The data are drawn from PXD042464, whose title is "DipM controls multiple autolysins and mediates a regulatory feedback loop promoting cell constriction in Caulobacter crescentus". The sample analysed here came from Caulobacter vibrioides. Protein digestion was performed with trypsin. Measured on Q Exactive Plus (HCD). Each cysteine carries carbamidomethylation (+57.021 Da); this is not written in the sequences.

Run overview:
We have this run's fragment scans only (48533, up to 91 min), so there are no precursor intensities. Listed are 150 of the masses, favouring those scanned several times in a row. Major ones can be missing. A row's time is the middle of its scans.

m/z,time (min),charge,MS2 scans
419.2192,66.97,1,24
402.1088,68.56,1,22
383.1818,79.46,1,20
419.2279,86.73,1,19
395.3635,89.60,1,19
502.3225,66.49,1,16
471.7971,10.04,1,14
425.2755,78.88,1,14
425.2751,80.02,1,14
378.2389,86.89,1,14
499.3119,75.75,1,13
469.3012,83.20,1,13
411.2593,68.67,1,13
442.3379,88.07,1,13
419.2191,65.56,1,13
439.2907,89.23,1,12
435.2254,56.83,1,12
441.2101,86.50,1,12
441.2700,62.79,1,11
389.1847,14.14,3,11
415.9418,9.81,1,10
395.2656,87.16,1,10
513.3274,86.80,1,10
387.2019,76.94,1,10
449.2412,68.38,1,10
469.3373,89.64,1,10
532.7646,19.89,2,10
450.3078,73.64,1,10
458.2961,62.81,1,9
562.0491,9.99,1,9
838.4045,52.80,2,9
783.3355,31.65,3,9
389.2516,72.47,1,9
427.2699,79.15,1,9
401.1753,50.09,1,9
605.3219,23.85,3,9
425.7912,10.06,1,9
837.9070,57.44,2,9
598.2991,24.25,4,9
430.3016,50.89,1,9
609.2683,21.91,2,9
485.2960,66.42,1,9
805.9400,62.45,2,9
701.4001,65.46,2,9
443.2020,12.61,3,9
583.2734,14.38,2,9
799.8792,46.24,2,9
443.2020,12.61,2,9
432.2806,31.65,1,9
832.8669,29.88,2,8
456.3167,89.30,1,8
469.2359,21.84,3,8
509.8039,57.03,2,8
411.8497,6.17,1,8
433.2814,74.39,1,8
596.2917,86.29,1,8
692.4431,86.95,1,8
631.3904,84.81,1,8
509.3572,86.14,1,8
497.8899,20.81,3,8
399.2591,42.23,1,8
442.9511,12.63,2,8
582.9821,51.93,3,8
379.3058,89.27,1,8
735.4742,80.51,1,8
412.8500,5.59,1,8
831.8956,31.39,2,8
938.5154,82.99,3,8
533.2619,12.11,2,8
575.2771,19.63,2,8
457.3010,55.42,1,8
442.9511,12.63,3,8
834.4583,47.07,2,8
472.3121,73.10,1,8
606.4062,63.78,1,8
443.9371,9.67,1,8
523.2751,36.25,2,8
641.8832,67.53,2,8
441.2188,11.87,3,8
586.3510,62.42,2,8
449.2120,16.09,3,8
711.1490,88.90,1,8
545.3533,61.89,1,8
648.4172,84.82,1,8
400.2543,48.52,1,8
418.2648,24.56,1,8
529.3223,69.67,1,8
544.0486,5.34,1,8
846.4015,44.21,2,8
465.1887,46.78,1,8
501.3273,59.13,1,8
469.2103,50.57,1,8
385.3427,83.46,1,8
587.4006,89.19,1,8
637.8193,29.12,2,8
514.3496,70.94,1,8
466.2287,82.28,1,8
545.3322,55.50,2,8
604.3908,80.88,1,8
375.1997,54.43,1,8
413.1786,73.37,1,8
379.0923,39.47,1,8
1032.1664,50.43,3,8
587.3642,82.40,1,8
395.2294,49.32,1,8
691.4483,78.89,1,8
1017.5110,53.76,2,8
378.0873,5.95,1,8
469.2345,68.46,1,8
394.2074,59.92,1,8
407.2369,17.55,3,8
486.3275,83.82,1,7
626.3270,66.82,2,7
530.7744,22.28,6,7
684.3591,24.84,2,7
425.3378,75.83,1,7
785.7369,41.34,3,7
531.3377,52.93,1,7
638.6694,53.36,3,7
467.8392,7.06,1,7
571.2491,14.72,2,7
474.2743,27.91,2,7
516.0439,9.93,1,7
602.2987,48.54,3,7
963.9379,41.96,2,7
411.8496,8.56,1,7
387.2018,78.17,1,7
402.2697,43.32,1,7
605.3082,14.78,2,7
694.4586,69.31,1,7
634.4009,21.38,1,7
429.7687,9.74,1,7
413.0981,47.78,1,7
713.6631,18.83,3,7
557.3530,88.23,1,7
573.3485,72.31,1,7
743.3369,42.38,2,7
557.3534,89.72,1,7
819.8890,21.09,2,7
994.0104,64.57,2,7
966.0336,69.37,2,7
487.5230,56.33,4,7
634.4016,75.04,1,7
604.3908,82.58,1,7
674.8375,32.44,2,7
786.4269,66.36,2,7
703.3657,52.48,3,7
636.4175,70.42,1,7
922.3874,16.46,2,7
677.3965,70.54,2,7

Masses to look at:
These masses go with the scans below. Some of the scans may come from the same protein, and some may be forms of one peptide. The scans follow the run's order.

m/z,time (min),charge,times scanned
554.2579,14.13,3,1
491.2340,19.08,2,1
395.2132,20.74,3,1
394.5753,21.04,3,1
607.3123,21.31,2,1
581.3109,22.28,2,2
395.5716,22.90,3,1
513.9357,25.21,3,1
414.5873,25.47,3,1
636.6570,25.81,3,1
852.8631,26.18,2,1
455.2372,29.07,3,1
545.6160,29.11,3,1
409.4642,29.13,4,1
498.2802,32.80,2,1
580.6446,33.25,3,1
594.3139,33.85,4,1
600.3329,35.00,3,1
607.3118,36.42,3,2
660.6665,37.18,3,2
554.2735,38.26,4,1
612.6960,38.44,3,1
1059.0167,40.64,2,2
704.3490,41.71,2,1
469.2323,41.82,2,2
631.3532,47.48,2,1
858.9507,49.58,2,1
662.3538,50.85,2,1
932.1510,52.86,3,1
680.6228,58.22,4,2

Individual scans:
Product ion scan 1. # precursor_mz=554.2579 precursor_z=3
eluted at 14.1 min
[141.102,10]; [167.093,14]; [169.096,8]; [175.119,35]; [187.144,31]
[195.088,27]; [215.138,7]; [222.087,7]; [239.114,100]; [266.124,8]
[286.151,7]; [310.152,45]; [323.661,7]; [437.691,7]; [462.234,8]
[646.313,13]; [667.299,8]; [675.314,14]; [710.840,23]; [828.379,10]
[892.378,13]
Candidate sequences: not identified

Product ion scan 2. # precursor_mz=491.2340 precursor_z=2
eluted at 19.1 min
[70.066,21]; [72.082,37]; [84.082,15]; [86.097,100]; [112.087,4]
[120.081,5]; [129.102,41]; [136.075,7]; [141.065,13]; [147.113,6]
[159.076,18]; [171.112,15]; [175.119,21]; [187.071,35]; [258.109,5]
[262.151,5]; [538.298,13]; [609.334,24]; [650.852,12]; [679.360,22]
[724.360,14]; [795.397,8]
Candidate sequences:
1. ADADAYLSR, 99%
Peaks accounted for:
* 86.10 = imm L/I
* 112.09 = imm R-NH3
* 136.08 = imm Y
* 159.08 = a2
* 175.12 = y1
* 187.07 = b2
* 258.11 = b3
* 262.15 = y2
* 538.30 = y4
* 609.33 = y5
* 724.36 = y6
* 795.40 = y7

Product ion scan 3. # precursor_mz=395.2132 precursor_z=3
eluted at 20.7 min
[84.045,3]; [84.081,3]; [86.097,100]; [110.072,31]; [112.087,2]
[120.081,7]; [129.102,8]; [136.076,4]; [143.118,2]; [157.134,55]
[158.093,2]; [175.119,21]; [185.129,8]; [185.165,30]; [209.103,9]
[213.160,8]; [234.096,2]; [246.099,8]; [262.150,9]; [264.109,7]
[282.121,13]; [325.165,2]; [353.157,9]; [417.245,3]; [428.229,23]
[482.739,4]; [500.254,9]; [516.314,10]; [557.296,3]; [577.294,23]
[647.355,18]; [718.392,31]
Candidate sequences:
1. ALGSHAMVIER, 99%
Peaks accounted for:
* 84.05 = imm E-H2O
* 86.10 = imm L/I
* 110.07 = imm H
* 112.09 = imm R-NH3
* 157.13 = a2
* 158.09 = y1-NH3
* 175.12 = y1
* 185.13 = b2
* 185.17 = int(VI-CO)
* 209.10 = int(HA)
* 213.16 = int(VI)
* 264.11 = int(GSH-H2O)
* 282.12 = int(GSH)
* 353.16 = int(GSHA)
* 417.25 = y3
* 428.23 = y7²⁺
* 500.25 = y9²⁺
* 516.31 = y4
* 647.36 = y5
* 718.39 = y6

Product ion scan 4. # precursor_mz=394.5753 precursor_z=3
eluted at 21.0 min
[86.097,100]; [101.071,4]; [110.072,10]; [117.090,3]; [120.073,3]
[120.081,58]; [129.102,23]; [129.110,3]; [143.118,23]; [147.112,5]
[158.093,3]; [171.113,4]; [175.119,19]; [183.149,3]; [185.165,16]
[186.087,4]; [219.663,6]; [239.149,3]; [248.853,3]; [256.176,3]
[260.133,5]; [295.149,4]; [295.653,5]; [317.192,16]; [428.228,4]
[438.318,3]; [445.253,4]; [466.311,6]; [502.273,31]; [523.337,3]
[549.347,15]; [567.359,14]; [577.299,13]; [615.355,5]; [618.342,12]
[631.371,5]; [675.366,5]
Candidate sequences:
1. VRPLTLGQAAR, 99%
Peaks accounted for:
* 86.10 = imm L/I
* 101.07 = imm Q
* 143.12 = int(LG-CO)
* 158.09 = y1-NH3
* 171.11 = int(LG)
* 175.12 = y1
* 186.09 = int(GQ)
* 239.15 = b2-NH3
* 256.18 = b2
* 317.19 = y3
* 428.23 = y4-NH3
* 438.32 = a4
* 445.25 = y4
* 466.31 = b4
* 502.27 = y5
* 549.35 = b5-H2O
* 567.36 = b5
* 615.36 = y6

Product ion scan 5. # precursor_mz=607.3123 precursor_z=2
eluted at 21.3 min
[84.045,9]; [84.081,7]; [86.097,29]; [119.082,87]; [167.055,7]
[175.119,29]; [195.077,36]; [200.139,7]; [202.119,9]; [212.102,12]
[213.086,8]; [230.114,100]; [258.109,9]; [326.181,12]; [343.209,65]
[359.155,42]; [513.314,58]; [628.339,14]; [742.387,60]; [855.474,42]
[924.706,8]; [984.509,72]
Candidate sequences:
1. TQELNDGLPAR, 99%
Peaks accounted for:
* 84.05 = imm E-H2O
* 86.10 = imm L/I
* 175.12 = y1
* 202.12 = a2
* 212.10 = b2-H2O
* 213.09 = b2-NH3
* 230.11 = b2
* 258.11 = int(QE)
* 326.18 = y3-NH3
* 343.21 = y3
* 359.16 = b3
* 513.31 = y5
* 628.34 = y6
* 742.39 = y7
* 855.47 = y8
* 984.51 = y9

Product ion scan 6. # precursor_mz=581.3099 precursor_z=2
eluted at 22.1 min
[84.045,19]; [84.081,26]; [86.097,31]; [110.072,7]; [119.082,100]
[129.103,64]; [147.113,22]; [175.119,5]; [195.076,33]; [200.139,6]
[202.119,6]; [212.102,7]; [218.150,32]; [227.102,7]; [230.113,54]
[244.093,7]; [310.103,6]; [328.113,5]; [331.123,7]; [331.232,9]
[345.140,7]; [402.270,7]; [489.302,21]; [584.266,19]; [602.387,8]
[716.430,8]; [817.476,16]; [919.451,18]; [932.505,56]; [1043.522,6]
Candidate sequences:
1. TQDTNLSAIAK, 99%
Peaks accounted for:
* 84.05 = imm Q-NH3
* 84.08 = imm K-NH3
* 86.10 = imm L/I
* 129.10 = y1-H2O
* 147.11 = y1
* 200.14 = y2-H2O
* 202.12 = a2
* 212.10 = b2-H2O
* 218.15 = y2
* 230.11 = b2
* 244.09 = int(QD)
* 328.11 = b3-NH3
* 331.12 = int(DTN)
* 331.23 = y3
* 345.14 = b3
* 402.27 = y4
* 489.30 = y5
* 602.39 = y6
* 716.43 = y7
* 817.48 = y8
* 932.51 = y9

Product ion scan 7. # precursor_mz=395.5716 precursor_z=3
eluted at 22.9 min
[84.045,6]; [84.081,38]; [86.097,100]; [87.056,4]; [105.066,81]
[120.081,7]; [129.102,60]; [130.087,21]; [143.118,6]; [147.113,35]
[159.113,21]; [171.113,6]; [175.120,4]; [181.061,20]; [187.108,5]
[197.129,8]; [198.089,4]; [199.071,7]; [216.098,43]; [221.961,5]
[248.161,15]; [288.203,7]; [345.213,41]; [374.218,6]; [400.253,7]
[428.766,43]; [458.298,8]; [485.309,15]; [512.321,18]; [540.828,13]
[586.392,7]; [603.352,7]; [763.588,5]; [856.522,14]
Candidate sequences:
1. SQLGGGVKLPTK, 99%
Peaks accounted for:
* 84.05 = imm Q-NH3
* 84.08 = imm K-NH3
* 86.10 = imm L/I
* 129.10 = y1-H2O
* 130.09 = y1-NH3
* 143.12 = int(LG-CO)
* 147.11 = y1
* 171.11 = int(LG)
* 198.09 = b2-H2O
* 199.07 = b2-NH3
* 216.10 = b2
* 248.16 = y2
* 345.21 = y3
* 400.25 = y8²⁺
* 428.77 = y9²⁺
* 458.30 = y4
* 485.31 = y10²⁺
* 540.83 = y11-NH3²⁺
* 586.39 = y5
* 856.52 = y9

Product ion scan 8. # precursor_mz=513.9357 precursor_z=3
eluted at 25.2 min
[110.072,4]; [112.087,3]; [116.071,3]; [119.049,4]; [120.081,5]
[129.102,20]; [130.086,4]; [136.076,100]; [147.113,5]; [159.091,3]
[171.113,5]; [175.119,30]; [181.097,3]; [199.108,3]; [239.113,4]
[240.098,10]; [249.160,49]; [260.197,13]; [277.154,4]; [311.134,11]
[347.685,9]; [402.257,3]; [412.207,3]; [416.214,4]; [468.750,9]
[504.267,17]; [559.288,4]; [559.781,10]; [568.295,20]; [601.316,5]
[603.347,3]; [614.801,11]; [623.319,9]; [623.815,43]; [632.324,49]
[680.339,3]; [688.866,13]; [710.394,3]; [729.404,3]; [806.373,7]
Candidate sequences:
1. YIQQAIEYEARR, 99%
Peaks accounted for:
* 112.09 = imm R-NH3
* 136.08 = imm Y
* 175.12 = y1
* 249.16 = a2
* 277.15 = b2
* 347.69 = y5²⁺
* 402.26 = y3
* 412.21 = y6²⁺
* 468.75 = y7²⁺
* 504.27 = y8²⁺
* 559.29 = y9-H2O²⁺
* 559.78 = y9-NH3²⁺
* 568.30 = y9²⁺
* 623.32 = y10-H2O²⁺
* 623.82 = y10-NH3²⁺
* 632.32 = y10²⁺
* 688.87 = y11²⁺
* 806.37 = y6-NH3

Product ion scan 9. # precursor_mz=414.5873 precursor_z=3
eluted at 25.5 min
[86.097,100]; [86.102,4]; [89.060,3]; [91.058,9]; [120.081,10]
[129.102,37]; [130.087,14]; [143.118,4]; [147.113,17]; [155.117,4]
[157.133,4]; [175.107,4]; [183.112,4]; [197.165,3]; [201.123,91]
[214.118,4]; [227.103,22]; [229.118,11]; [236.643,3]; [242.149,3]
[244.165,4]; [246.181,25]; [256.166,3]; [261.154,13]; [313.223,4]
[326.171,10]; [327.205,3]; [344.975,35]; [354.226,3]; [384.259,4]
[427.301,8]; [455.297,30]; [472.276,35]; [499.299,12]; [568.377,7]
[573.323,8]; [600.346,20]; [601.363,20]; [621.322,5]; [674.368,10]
Candidate sequences:
1. KLAAALTTPEVK, 99%
Peaks accounted for:
* 86.10 = imm L/I
* 129.10 = y1-H2O
* 130.09 = y1-NH3
* 147.11 = y1
* 201.12 = int(EV-CO)
* 214.12 = int(AAA)
* 227.10 = int(PE)
* 229.12 = int(EV)
* 236.64 = y4²⁺
* 246.18 = y2
* 256.17 = int(LAA)
* 313.22 = b3
* 326.17 = int(PEV)
* 327.21 = int(LAAA)
* 384.26 = b4
* 427.30 = a5
* 455.30 = b5
* 472.28 = y4
* 568.38 = b6
* 573.32 = y5
* 674.37 = y6

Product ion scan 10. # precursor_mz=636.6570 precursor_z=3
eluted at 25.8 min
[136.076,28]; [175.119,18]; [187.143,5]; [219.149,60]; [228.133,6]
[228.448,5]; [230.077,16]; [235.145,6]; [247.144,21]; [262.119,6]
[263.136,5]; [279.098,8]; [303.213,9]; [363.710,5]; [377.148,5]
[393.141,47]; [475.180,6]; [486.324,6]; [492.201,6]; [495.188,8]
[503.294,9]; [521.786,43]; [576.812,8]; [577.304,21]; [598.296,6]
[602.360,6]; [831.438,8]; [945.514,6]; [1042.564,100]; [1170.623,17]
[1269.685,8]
Candidate sequences:
1. VFNDYVQPNTQVAEKR, 99%
Peaks accounted for:
* 136.08 = imm Y
* 175.12 = y1
* 219.15 = a2
* 228.13 = int(VQ)
* 230.08 = int(ND)
* 247.14 = b2
* 262.12 = int(FN)
* 279.10 = int(DY)
* 303.21 = y2
* 377.15 = int(FND)
* 393.14 = int(NDY)
* 503.29 = y4
* 521.79 = y9²⁺
* 576.81 = y10-H2O²⁺
* 577.30 = y10-NH3²⁺
* 602.36 = y5
* 945.51 = y8
* 1042.56 = y9
* 1170.62 = y10
* 1269.69 = y11

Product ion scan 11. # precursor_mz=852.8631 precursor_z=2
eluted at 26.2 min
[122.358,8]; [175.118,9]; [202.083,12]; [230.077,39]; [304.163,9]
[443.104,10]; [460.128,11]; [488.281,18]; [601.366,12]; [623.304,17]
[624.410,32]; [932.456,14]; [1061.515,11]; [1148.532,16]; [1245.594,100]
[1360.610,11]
Candidate sequences: no reliable match

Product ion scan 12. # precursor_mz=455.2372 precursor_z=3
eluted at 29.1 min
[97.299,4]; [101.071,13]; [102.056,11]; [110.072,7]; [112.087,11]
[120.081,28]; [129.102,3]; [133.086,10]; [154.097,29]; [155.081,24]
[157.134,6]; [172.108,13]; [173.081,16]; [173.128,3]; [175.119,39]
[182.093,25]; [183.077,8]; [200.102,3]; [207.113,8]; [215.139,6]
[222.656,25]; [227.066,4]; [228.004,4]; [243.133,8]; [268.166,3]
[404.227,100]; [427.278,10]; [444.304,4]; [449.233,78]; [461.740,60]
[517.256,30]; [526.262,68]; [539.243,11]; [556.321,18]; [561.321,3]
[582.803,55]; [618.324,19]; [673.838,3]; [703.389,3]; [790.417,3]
Candidate sequences:
1. QALEDSFEIRR, 99%
Peaks accounted for:
* 101.07 = a1
* 102.06 = imm E
* 112.09 = imm R-NH3
* 120.08 = imm F
* 172.11 = a2
* 175.12 = y1
* 182.09 = b2-H2O
* 183.08 = b2-NH3
* 200.10 = b2
* 215.14 = int(LE-CO)
* 222.66 = y3²⁺
* 243.13 = int(LE)
* 404.23 = y6²⁺
* 427.28 = y3-NH3
* 444.30 = y3
* 449.23 = prec-H2O³⁺
* 461.74 = y7²⁺
* 517.26 = y8-H2O²⁺
* 526.26 = y8²⁺
* 539.24 = b5-H2O
* 556.32 = y4-NH3
* 582.80 = y9²⁺
* 618.32 = y10²⁺
* 703.39 = y5-NH3
* 790.42 = y6-NH3

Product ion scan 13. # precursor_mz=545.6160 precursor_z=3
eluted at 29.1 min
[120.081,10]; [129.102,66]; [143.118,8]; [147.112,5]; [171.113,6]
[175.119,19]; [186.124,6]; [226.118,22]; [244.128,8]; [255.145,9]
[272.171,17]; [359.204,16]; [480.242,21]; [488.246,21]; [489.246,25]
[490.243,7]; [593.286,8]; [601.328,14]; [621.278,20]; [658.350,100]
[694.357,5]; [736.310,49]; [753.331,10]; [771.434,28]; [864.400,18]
Candidate sequences:
1. FRDAMDKLGLESPR, 99%
Peaks accounted for:
* 120.08 = imm F
* 143.12 = int(LG-CO)
* 171.11 = int(LG)
* 175.12 = y1
* 244.13 = int(DK)
* 255.15 = y2-NH3
* 272.17 = y2
* 359.20 = y3
* 480.24 = b8-H2O²⁺
* 488.25 = y4
* 489.25 = b8²⁺
* 490.24 = b4
* 593.29 = a5
* 601.33 = y5
* 621.28 = b5
* 658.35 = y6
* 736.31 = b6
* 771.43 = y7
* 864.40 = b7

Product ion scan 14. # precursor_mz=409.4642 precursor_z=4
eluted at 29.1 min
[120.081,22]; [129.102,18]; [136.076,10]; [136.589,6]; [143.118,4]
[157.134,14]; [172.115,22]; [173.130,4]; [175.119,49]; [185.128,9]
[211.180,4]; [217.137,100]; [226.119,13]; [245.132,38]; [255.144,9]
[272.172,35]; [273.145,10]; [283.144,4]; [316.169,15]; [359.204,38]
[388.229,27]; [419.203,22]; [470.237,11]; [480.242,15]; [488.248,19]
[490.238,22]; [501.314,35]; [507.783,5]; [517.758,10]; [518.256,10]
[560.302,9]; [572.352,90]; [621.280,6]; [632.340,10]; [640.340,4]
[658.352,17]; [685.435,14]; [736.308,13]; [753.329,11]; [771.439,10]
The same neutral mass as scan 13, in a different charge state and at about the same time. The peaks in common include that scan's b5, b6, y1, y2, y3, y4, y6 and y7.
Candidate sequences:
1. FRDAMDKLGLESPR, 99%
Peaks accounted for:
* 120.08 = imm F
* 136.59 = y2²⁺
* 175.12 = y1
* 255.14 = y2-NH3
* 272.17 = y2
* 359.20 = y3
* 419.20 = b3
* 470.24 = y4-H2O
* 480.24 = b8-H2O²⁺
* 488.25 = y4
* 490.24 = b4
* 507.78 = y9²⁺
* 517.76 = b9²⁺
* 518.26 = b9²⁺ iso1
* 621.28 = b5
* 640.34 = y6-H2O
* 658.35 = y6
* 736.31 = b6
* 771.44 = y7
Probable second peptide in the scan: MLALAAAR, charge 2, m/z 408.74; its peaks: b2 245.13, b3 316.17, y4 388.23, y5 501.31, y6 572.35, y7 685.44

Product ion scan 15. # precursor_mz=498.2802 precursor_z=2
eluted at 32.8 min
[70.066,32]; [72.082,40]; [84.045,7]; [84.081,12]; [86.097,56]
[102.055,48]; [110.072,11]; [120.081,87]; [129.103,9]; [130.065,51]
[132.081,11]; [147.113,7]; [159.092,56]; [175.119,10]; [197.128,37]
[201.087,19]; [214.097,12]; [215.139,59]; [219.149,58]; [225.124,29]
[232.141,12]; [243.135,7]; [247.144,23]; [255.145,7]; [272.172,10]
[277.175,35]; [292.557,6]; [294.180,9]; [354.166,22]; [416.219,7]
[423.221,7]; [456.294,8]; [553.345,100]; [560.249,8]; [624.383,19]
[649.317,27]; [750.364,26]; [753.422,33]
Candidate sequences:
1. ELEAPALPR, 99%
Peaks accounted for:
* 70.07 = imm P
* 84.05 = imm E-H2O
* 86.10 = imm L/I
* 102.06 = a1
* 175.12 = y1
* 201.09 = int(EA)
* 215.14 = a2
* 225.12 = b2-H2O
* 243.14 = b2
* 255.15 = y2-NH3
* 272.17 = y2
* 277.18 = y5²⁺
* 354.17 = b3-H2O
* 456.29 = y4
* 553.35 = y5
* 624.38 = y6
* 753.42 = y7

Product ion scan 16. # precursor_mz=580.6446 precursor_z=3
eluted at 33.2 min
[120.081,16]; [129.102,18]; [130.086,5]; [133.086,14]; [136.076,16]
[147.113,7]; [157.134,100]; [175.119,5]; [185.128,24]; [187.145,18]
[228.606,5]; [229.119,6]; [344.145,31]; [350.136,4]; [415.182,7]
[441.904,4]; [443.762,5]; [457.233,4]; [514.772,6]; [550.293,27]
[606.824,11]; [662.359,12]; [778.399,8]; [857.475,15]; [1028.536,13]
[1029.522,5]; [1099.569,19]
Candidate sequences:
1. AIDDLIAGNPDKAEAVK, 90%
Peaks accounted for:
* 129.10 = y1-H2O
* 130.09 = y1-NH3
* 147.11 = y1
* 157.13 = a2
* 185.13 = b2
* 229.12 = int(ID)
* 344.15 = int(IDD)
* 415.18 = b4
* 514.77 = y10²⁺
* 550.29 = y11²⁺
* 606.82 = y12²⁺
* 778.40 = y15²⁺
* 857.48 = y8
* 1028.54 = y10
* 1099.57 = y11

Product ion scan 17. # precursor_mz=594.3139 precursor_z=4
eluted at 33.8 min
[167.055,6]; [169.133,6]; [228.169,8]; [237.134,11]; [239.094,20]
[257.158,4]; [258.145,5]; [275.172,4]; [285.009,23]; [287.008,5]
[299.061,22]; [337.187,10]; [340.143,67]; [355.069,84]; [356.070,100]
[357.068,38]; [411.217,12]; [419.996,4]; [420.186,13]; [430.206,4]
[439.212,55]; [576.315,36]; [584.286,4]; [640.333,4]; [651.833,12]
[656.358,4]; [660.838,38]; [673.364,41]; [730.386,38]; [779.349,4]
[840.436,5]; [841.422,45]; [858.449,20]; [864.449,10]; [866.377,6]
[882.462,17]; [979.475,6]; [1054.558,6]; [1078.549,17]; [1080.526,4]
Candidate sequences:
1. MAHVPEGGSLVKNPVQGPPGFQK, 99%
Peaks accounted for:
* 228.17 = int(VK)
* 237.13 = int(HV)
* 258.15 = y2-NH3
* 275.17 = y2
* 337.19 = y6²⁺
* 340.14 = b3
* 411.22 = a4
* 430.21 = int(PGFQ)
* 439.21 = b4
* 576.32 = y5
* 640.33 = y12-NH3²⁺
* 651.83 = b13-H2O²⁺
* 660.84 = b13²⁺
* 673.36 = y6
* 730.39 = y7
* 779.35 = b8
* 841.42 = y8-NH3
* 858.45 = y8
* 866.38 = b9
* 979.48 = b10
* 1054.56 = y10
* 1078.55 = b11

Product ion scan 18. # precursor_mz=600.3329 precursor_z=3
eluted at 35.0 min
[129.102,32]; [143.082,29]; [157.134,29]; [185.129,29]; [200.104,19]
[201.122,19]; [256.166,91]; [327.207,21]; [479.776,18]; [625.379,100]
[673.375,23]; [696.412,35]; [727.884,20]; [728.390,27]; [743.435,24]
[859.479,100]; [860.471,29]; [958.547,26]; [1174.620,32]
Candidate sequences:
1. AALAQGLSEVYAPKQPR, 99%
Peaks accounted for:
* 143.08 = b2
* 157.13 = int(AL-CO)
* 185.13 = int(AL)
* 200.10 = int(AQ)
* 201.12 = int(LS)
* 256.17 = b3
* 327.21 = b4
* 479.78 = y8²⁺
* 696.41 = y6
* 727.88 = y13-H2O²⁺
* 728.39 = y13-NH3²⁺
* 859.48 = y7
* 958.55 = y8
* 1174.62 = b12

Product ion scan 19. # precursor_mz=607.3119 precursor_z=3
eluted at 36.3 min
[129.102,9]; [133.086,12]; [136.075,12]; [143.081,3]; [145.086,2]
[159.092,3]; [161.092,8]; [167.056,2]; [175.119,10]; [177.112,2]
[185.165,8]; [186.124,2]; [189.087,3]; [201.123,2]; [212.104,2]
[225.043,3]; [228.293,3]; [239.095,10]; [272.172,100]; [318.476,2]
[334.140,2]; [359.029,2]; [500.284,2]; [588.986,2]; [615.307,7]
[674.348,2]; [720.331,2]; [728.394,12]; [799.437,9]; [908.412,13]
Candidate sequences:
1. STYGKEGANLALDIDPR, 99%
Peaks accounted for:
* 136.08 = imm Y
* 161.09 = a2
* 175.12 = y1
* 186.12 = int(GK)
* 189.09 = b2
* 272.17 = y2
* 334.14 = b3-H2O
* 500.28 = y4
* 615.31 = y5
* 728.39 = y6
* 799.44 = y7
* 908.41 = b9

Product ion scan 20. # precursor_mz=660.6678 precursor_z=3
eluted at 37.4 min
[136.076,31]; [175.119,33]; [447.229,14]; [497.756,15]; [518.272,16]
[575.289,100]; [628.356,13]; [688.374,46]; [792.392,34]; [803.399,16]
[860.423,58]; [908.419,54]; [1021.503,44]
Candidate sequences: no reliable match

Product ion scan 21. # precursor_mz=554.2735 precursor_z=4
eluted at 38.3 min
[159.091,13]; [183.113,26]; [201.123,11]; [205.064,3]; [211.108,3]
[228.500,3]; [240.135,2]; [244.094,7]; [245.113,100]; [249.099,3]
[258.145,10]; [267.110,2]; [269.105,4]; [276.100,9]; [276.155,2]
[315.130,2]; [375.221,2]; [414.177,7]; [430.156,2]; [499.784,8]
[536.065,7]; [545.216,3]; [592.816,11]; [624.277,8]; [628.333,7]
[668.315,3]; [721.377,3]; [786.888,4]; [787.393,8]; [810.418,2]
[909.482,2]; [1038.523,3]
Candidate sequences:
1. EVFEHMWAGEGRPAEIVEK, 90%
Peaks accounted for:
* 159.09 = imm W
* 201.12 = a2
* 211.11 = b2-H2O
* 244.09 = int(GEG)
* 258.15 = y2-H2O
* 276.16 = y2
* 315.13 = int(AGEG)
* 375.22 = y3
* 414.18 = int(FEH)
* 499.78 = y9²⁺
* 545.22 = int(FEHM)
* 592.82 = y11²⁺
* 624.28 = b5-H2O
* 628.33 = y12²⁺
* 721.38 = y13²⁺
* 786.89 = y14²⁺

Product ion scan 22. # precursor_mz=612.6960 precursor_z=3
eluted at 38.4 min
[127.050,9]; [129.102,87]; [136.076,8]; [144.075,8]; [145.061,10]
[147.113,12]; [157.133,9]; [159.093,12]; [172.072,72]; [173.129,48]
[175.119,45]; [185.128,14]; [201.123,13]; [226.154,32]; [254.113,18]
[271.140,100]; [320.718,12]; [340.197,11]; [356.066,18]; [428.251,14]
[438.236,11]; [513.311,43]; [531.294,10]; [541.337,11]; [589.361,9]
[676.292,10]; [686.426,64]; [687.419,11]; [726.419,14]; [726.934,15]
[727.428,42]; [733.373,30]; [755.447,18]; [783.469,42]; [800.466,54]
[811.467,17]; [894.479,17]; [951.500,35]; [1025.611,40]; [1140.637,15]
Candidate sequences:
1. NGVIAIKDPKNPLTSLR, 99%
Peaks accounted for:
* 144.08 = a2
* 157.13 = int(IA-CO)
* 172.07 = b2
* 173.13 = int(SL-CO)
* 175.12 = y1
* 185.13 = int(IA)
* 201.12 = int(SL)
* 226.15 = int(PK)
* 254.11 = b3-NH3
* 271.14 = b3
* 340.20 = int(PKN)
* 428.25 = int(AIKD)
* 438.24 = b5-NH3
* 513.31 = y9²⁺
* 589.36 = y5
* 686.43 = y6
* 726.93 = y13²⁺
* 783.47 = y14²⁺
* 800.47 = y7
* 811.47 = b8
* 1025.61 = y9
* 1140.64 = y10

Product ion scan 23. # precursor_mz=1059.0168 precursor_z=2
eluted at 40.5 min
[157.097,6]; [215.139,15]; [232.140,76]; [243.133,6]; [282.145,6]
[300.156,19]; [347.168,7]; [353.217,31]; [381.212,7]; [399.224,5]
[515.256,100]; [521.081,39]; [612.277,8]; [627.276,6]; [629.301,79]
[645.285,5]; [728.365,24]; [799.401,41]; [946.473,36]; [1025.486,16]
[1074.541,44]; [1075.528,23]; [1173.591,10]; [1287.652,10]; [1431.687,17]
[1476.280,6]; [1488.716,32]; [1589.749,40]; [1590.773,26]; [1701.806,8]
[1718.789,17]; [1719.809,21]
Candidate sequences:
1. EIGVETGGSNVQFAVNPADGR, 99%
Peaks accounted for:
* 157.10 = int(GV)
* 215.14 = a2
* 232.14 = y2
* 243.13 = b2
* 282.15 = b3-H2O
* 300.16 = b3
* 347.17 = y3
* 381.21 = b4-H2O
* 399.22 = b4
* 515.26 = y5
* 612.28 = y6-NH3
* 629.30 = y6
* 728.37 = y7
* 799.40 = y8
* 946.47 = y9
* 1025.49 = b11-H2O
* 1074.54 = y10
* 1173.59 = y11
* 1287.65 = y12
* 1431.69 = y14
* 1488.72 = b15
* 1589.75 = y16
* 1701.81 = y17-NH3
* 1718.79 = y17

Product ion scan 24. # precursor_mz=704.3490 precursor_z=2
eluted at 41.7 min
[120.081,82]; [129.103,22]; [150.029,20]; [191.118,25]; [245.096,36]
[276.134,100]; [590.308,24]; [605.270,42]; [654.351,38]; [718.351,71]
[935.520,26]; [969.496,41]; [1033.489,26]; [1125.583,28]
Candidate sequences:
1. FAGVDTVLGPEM(+15.99)R, 90%
Peaks accounted for:
* 120.08 = imm F
* 191.12 = a2
* 276.13 = b3
* 605.27 = y5
* 718.35 = y6
* 969.50 = y9-CH4SO
* 1033.49 = y9
* 1125.58 = y11-CH4SO

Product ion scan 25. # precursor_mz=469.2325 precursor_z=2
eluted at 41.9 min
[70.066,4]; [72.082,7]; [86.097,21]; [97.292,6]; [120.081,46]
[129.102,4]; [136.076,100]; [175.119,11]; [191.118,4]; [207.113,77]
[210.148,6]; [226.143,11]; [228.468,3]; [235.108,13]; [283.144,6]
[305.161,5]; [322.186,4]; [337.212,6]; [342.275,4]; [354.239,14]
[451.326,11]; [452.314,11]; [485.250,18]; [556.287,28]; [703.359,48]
Candidate sequences:
1. AYFAYFR, 99%
Peaks accounted for:
* 120.08 = imm F
* 136.08 = imm Y
* 175.12 = y1
* 207.11 = a2
* 235.11 = b2
* 305.16 = y2-NH3
* 322.19 = y2
* 485.25 = y3
* 556.29 = y4
* 703.36 = y5

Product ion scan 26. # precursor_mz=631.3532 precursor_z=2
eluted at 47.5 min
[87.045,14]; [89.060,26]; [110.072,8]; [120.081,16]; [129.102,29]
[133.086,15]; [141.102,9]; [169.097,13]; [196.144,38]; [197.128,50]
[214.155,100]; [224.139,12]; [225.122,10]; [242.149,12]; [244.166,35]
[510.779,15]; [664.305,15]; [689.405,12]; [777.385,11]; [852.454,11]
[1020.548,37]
Candidate sequences:
1. QLPAYFGQLPK, 99%
Peaks accounted for:
* 120.08 = imm F
* 129.10 = y1-H2O
* 141.10 = int(PA-CO)
* 169.10 = int(PA)
* 214.16 = a2
* 224.14 = b2-H2O
* 225.12 = b2-NH3
* 242.15 = b2
* 244.17 = y2
* 510.78 = y9²⁺
* 664.31 = int(PAYFGQ)
* 689.41 = y6
* 777.39 = b7
* 852.45 = y7
* 1020.55 = y9

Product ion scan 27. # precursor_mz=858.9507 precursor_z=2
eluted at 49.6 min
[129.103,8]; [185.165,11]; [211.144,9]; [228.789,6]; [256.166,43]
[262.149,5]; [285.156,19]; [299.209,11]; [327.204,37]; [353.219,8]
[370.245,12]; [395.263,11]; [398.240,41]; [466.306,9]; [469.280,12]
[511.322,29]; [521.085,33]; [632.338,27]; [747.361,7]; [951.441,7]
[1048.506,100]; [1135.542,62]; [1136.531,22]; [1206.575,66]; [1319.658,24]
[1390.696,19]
Candidate sequences:
1. AALAALASPGFDAAEVSR, 99%
Peaks accounted for:
* 256.17 = b3
* 262.15 = y2
* 299.21 = a4
* 327.20 = b4
* 370.25 = a5
* 398.24 = b5
* 511.32 = b6
* 632.34 = y6
* 747.36 = y7
* 951.44 = y9
* 1048.51 = y10
* 1135.54 = y11
* 1206.58 = y12
* 1319.66 = y13
* 1390.70 = y14

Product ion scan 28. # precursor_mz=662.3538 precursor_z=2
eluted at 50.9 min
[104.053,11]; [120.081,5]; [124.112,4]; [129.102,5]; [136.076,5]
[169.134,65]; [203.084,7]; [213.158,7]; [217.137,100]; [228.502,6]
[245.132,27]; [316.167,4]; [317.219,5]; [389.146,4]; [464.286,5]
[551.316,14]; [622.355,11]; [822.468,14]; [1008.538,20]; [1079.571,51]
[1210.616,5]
Candidate sequences:
1. IMAGESLASFGLK, 99%
Peaks accounted for:
* 104.05 = imm M
* 120.08 = imm F
* 129.10 = y1-H2O
* 203.08 = int(MA)
* 217.14 = a2
* 245.13 = b2
* 316.17 = b3
* 317.22 = y3
* 389.15 = int(MAGE)
* 464.29 = y4
* 551.32 = y5
* 622.36 = y6
* 822.47 = y8
* 1008.54 = y10
* 1079.57 = y11
* 1210.62 = y12

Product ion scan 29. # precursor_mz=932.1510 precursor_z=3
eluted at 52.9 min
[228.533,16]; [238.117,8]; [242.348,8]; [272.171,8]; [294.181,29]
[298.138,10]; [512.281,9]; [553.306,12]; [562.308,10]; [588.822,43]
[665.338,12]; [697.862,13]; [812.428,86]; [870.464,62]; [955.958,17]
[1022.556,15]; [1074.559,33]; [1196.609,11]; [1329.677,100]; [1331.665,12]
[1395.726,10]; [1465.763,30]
Candidate sequences:
1. RQDVALEPITAAEAPSAGFPEASLTPR, 90%
Peaks accounted for:
* 272.17 = y2
* 298.14 = int(EAP)
* 553.31 = b10-H2O²⁺
* 562.31 = b10²⁺
* 588.82 = b11-H2O²⁺
* 665.34 = y13²⁺
* 697.86 = b13²⁺
* 812.43 = b7
* 870.46 = y8
* 1022.56 = b9
* 1074.56 = y10
* 1329.68 = y13
* 1465.76 = b14

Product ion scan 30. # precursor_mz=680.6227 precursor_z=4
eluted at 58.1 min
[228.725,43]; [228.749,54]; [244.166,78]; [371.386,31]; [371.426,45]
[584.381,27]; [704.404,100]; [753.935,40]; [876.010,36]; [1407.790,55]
Candidate sequences:
1. ASDPNTLTVAATAVPHAEVLEFIKPK, 60%
Peaks accounted for:
* 244.17 = y2
* 704.40 = y12²⁺
* 753.94 = y13²⁺
* 1407.79 = y12

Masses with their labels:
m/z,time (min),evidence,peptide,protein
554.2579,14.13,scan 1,unassigned,-
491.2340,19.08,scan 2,ADADAYLSR,Conserved hypothetical cytosolic protein (A0A0H3C6K4)
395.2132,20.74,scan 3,ALGSHAMVIER,Phenylpropionate dioxygenase ferredoxin reductase subunit (A0A0H3CFH7)
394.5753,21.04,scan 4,VRPLTLGQAAR,mnmG
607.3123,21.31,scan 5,TQELNDGLPAR,rsmB
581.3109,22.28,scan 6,TQDTNLSAIAK,Competence/damage-inducible protein CinA (A0A0H3CBF9)
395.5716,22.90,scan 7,SQLGGGVKLPTK,carB
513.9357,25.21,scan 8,YIQQAIEYEARR,gatB
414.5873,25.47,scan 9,KLAAALTTPEVK,Lipoprotein (A0A0H3CD03)
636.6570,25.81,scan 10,VFNDYVQPNTQVAEKR,Lipoprotein (A0A0H3CD03)
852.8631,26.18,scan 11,unassigned,-
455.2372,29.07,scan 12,QALEDSFEIRR,carB
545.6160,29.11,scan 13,FRDAMDKLGLESPR,carB
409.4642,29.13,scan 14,FRDAMDKLGLESPR,carB
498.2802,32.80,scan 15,ELEAPALPR,Lipoprotein (A0A0H3CD03)
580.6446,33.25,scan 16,AIDDLIAGNPDKAEAVK,gatB
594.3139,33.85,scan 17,MAHVPEGGSLVKNPVQGPPGFQK,Competence/damage-inducible protein CinA (A0A0H3CBF9)
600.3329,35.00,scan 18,AALAQGLSEVYAPKQPR,CpxP-related protein (A0A0H3CD80)
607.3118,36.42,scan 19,STYGKEGANLALDIDPR,rpmE
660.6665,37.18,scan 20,unassigned,-
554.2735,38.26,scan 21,EVFEHMWAGEGRPAEIVEK,gatB
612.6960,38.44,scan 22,NGVIAIKDPKNPLTSLR,Lipoprotein (A0A0H3CD03)
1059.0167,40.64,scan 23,EIGVETGGSNVQFAVNPADGR,carB
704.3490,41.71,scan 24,FAGVDTVLGPEM(+15.99)R,carB
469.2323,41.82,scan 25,AYFAYFR,Glyoxalase family protein (A0A0H3C5B2)
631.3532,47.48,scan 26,QLPAYFGQLPK,Conserved hypothetical cytosolic protein (A0A0H3C6K4)
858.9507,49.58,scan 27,AALAALASPGFDAAEVSR,CpxP-related protein (A0A0H3CD80)
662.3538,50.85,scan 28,IMAGESLASFGLK,carB
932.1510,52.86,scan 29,RQDVALEPITAAEAPSAGFPEASLTPR,rsmB
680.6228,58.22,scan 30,ASDPNTLTVAATAVPHAEVLEFIKPK (uncertain),"Lipoprotein (A0A0H3CD03), if the peptide is right"

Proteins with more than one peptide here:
- Scans 2 and 26: 2 peptides of Conserved hypothetical cytosolic protein (CCNA_01139, A0A0H3C6K4). These scans cover residues 164-172 and 367-377 of its 607 residues.
- Scans 5 and 29: 2 peptides of 16S rRNA m5C methyltransferase RsmB (rsmB, A0A0H3C582). These scans cover residues 2-12 and 378-404 of its 429 residues.
- Scans 6 and 17: 2 peptides of Competence/damage-inducible protein CinA (CCNA_02756, A0A0H3CBF9). These scans cover residues 21-31 and 117-139 of its 252 residues.
- Scans 7, 12, 13, 14, 23, 24 and 28: 6 peptides of Carbamoyl phosphate synthase large chain (carB, Q9A4D6). These scans cover residues 132-145, 274-294, 885-897, 916-928, 957-968 and 1047-1057 of its 1099 residues.
- Scans 8, 16 and 21: 3 peptides of Aspartyl/glutamyl-tRNA(Asn/Gln) amidotransferase subunit B (gatB, Q9A5L1). These scans cover residues 244-255, 412-430 and 445-461 of its 498 residues.
- Scans 9, 10, 15 and 22: 4 peptides of Lipoprotein (CCNA_02747, A0A0H3CD03). These scans cover residues 66-81, 153-169, 182-190 and 244-255 of its 270 residues. Scan 30 may belong here too.
- Scans 18 and 27: 2 peptides of CpxP-related protein (CCNA_02835, A0A0H3CD80). These scans cover residues 139-156 and 189-205 of its 209 residues.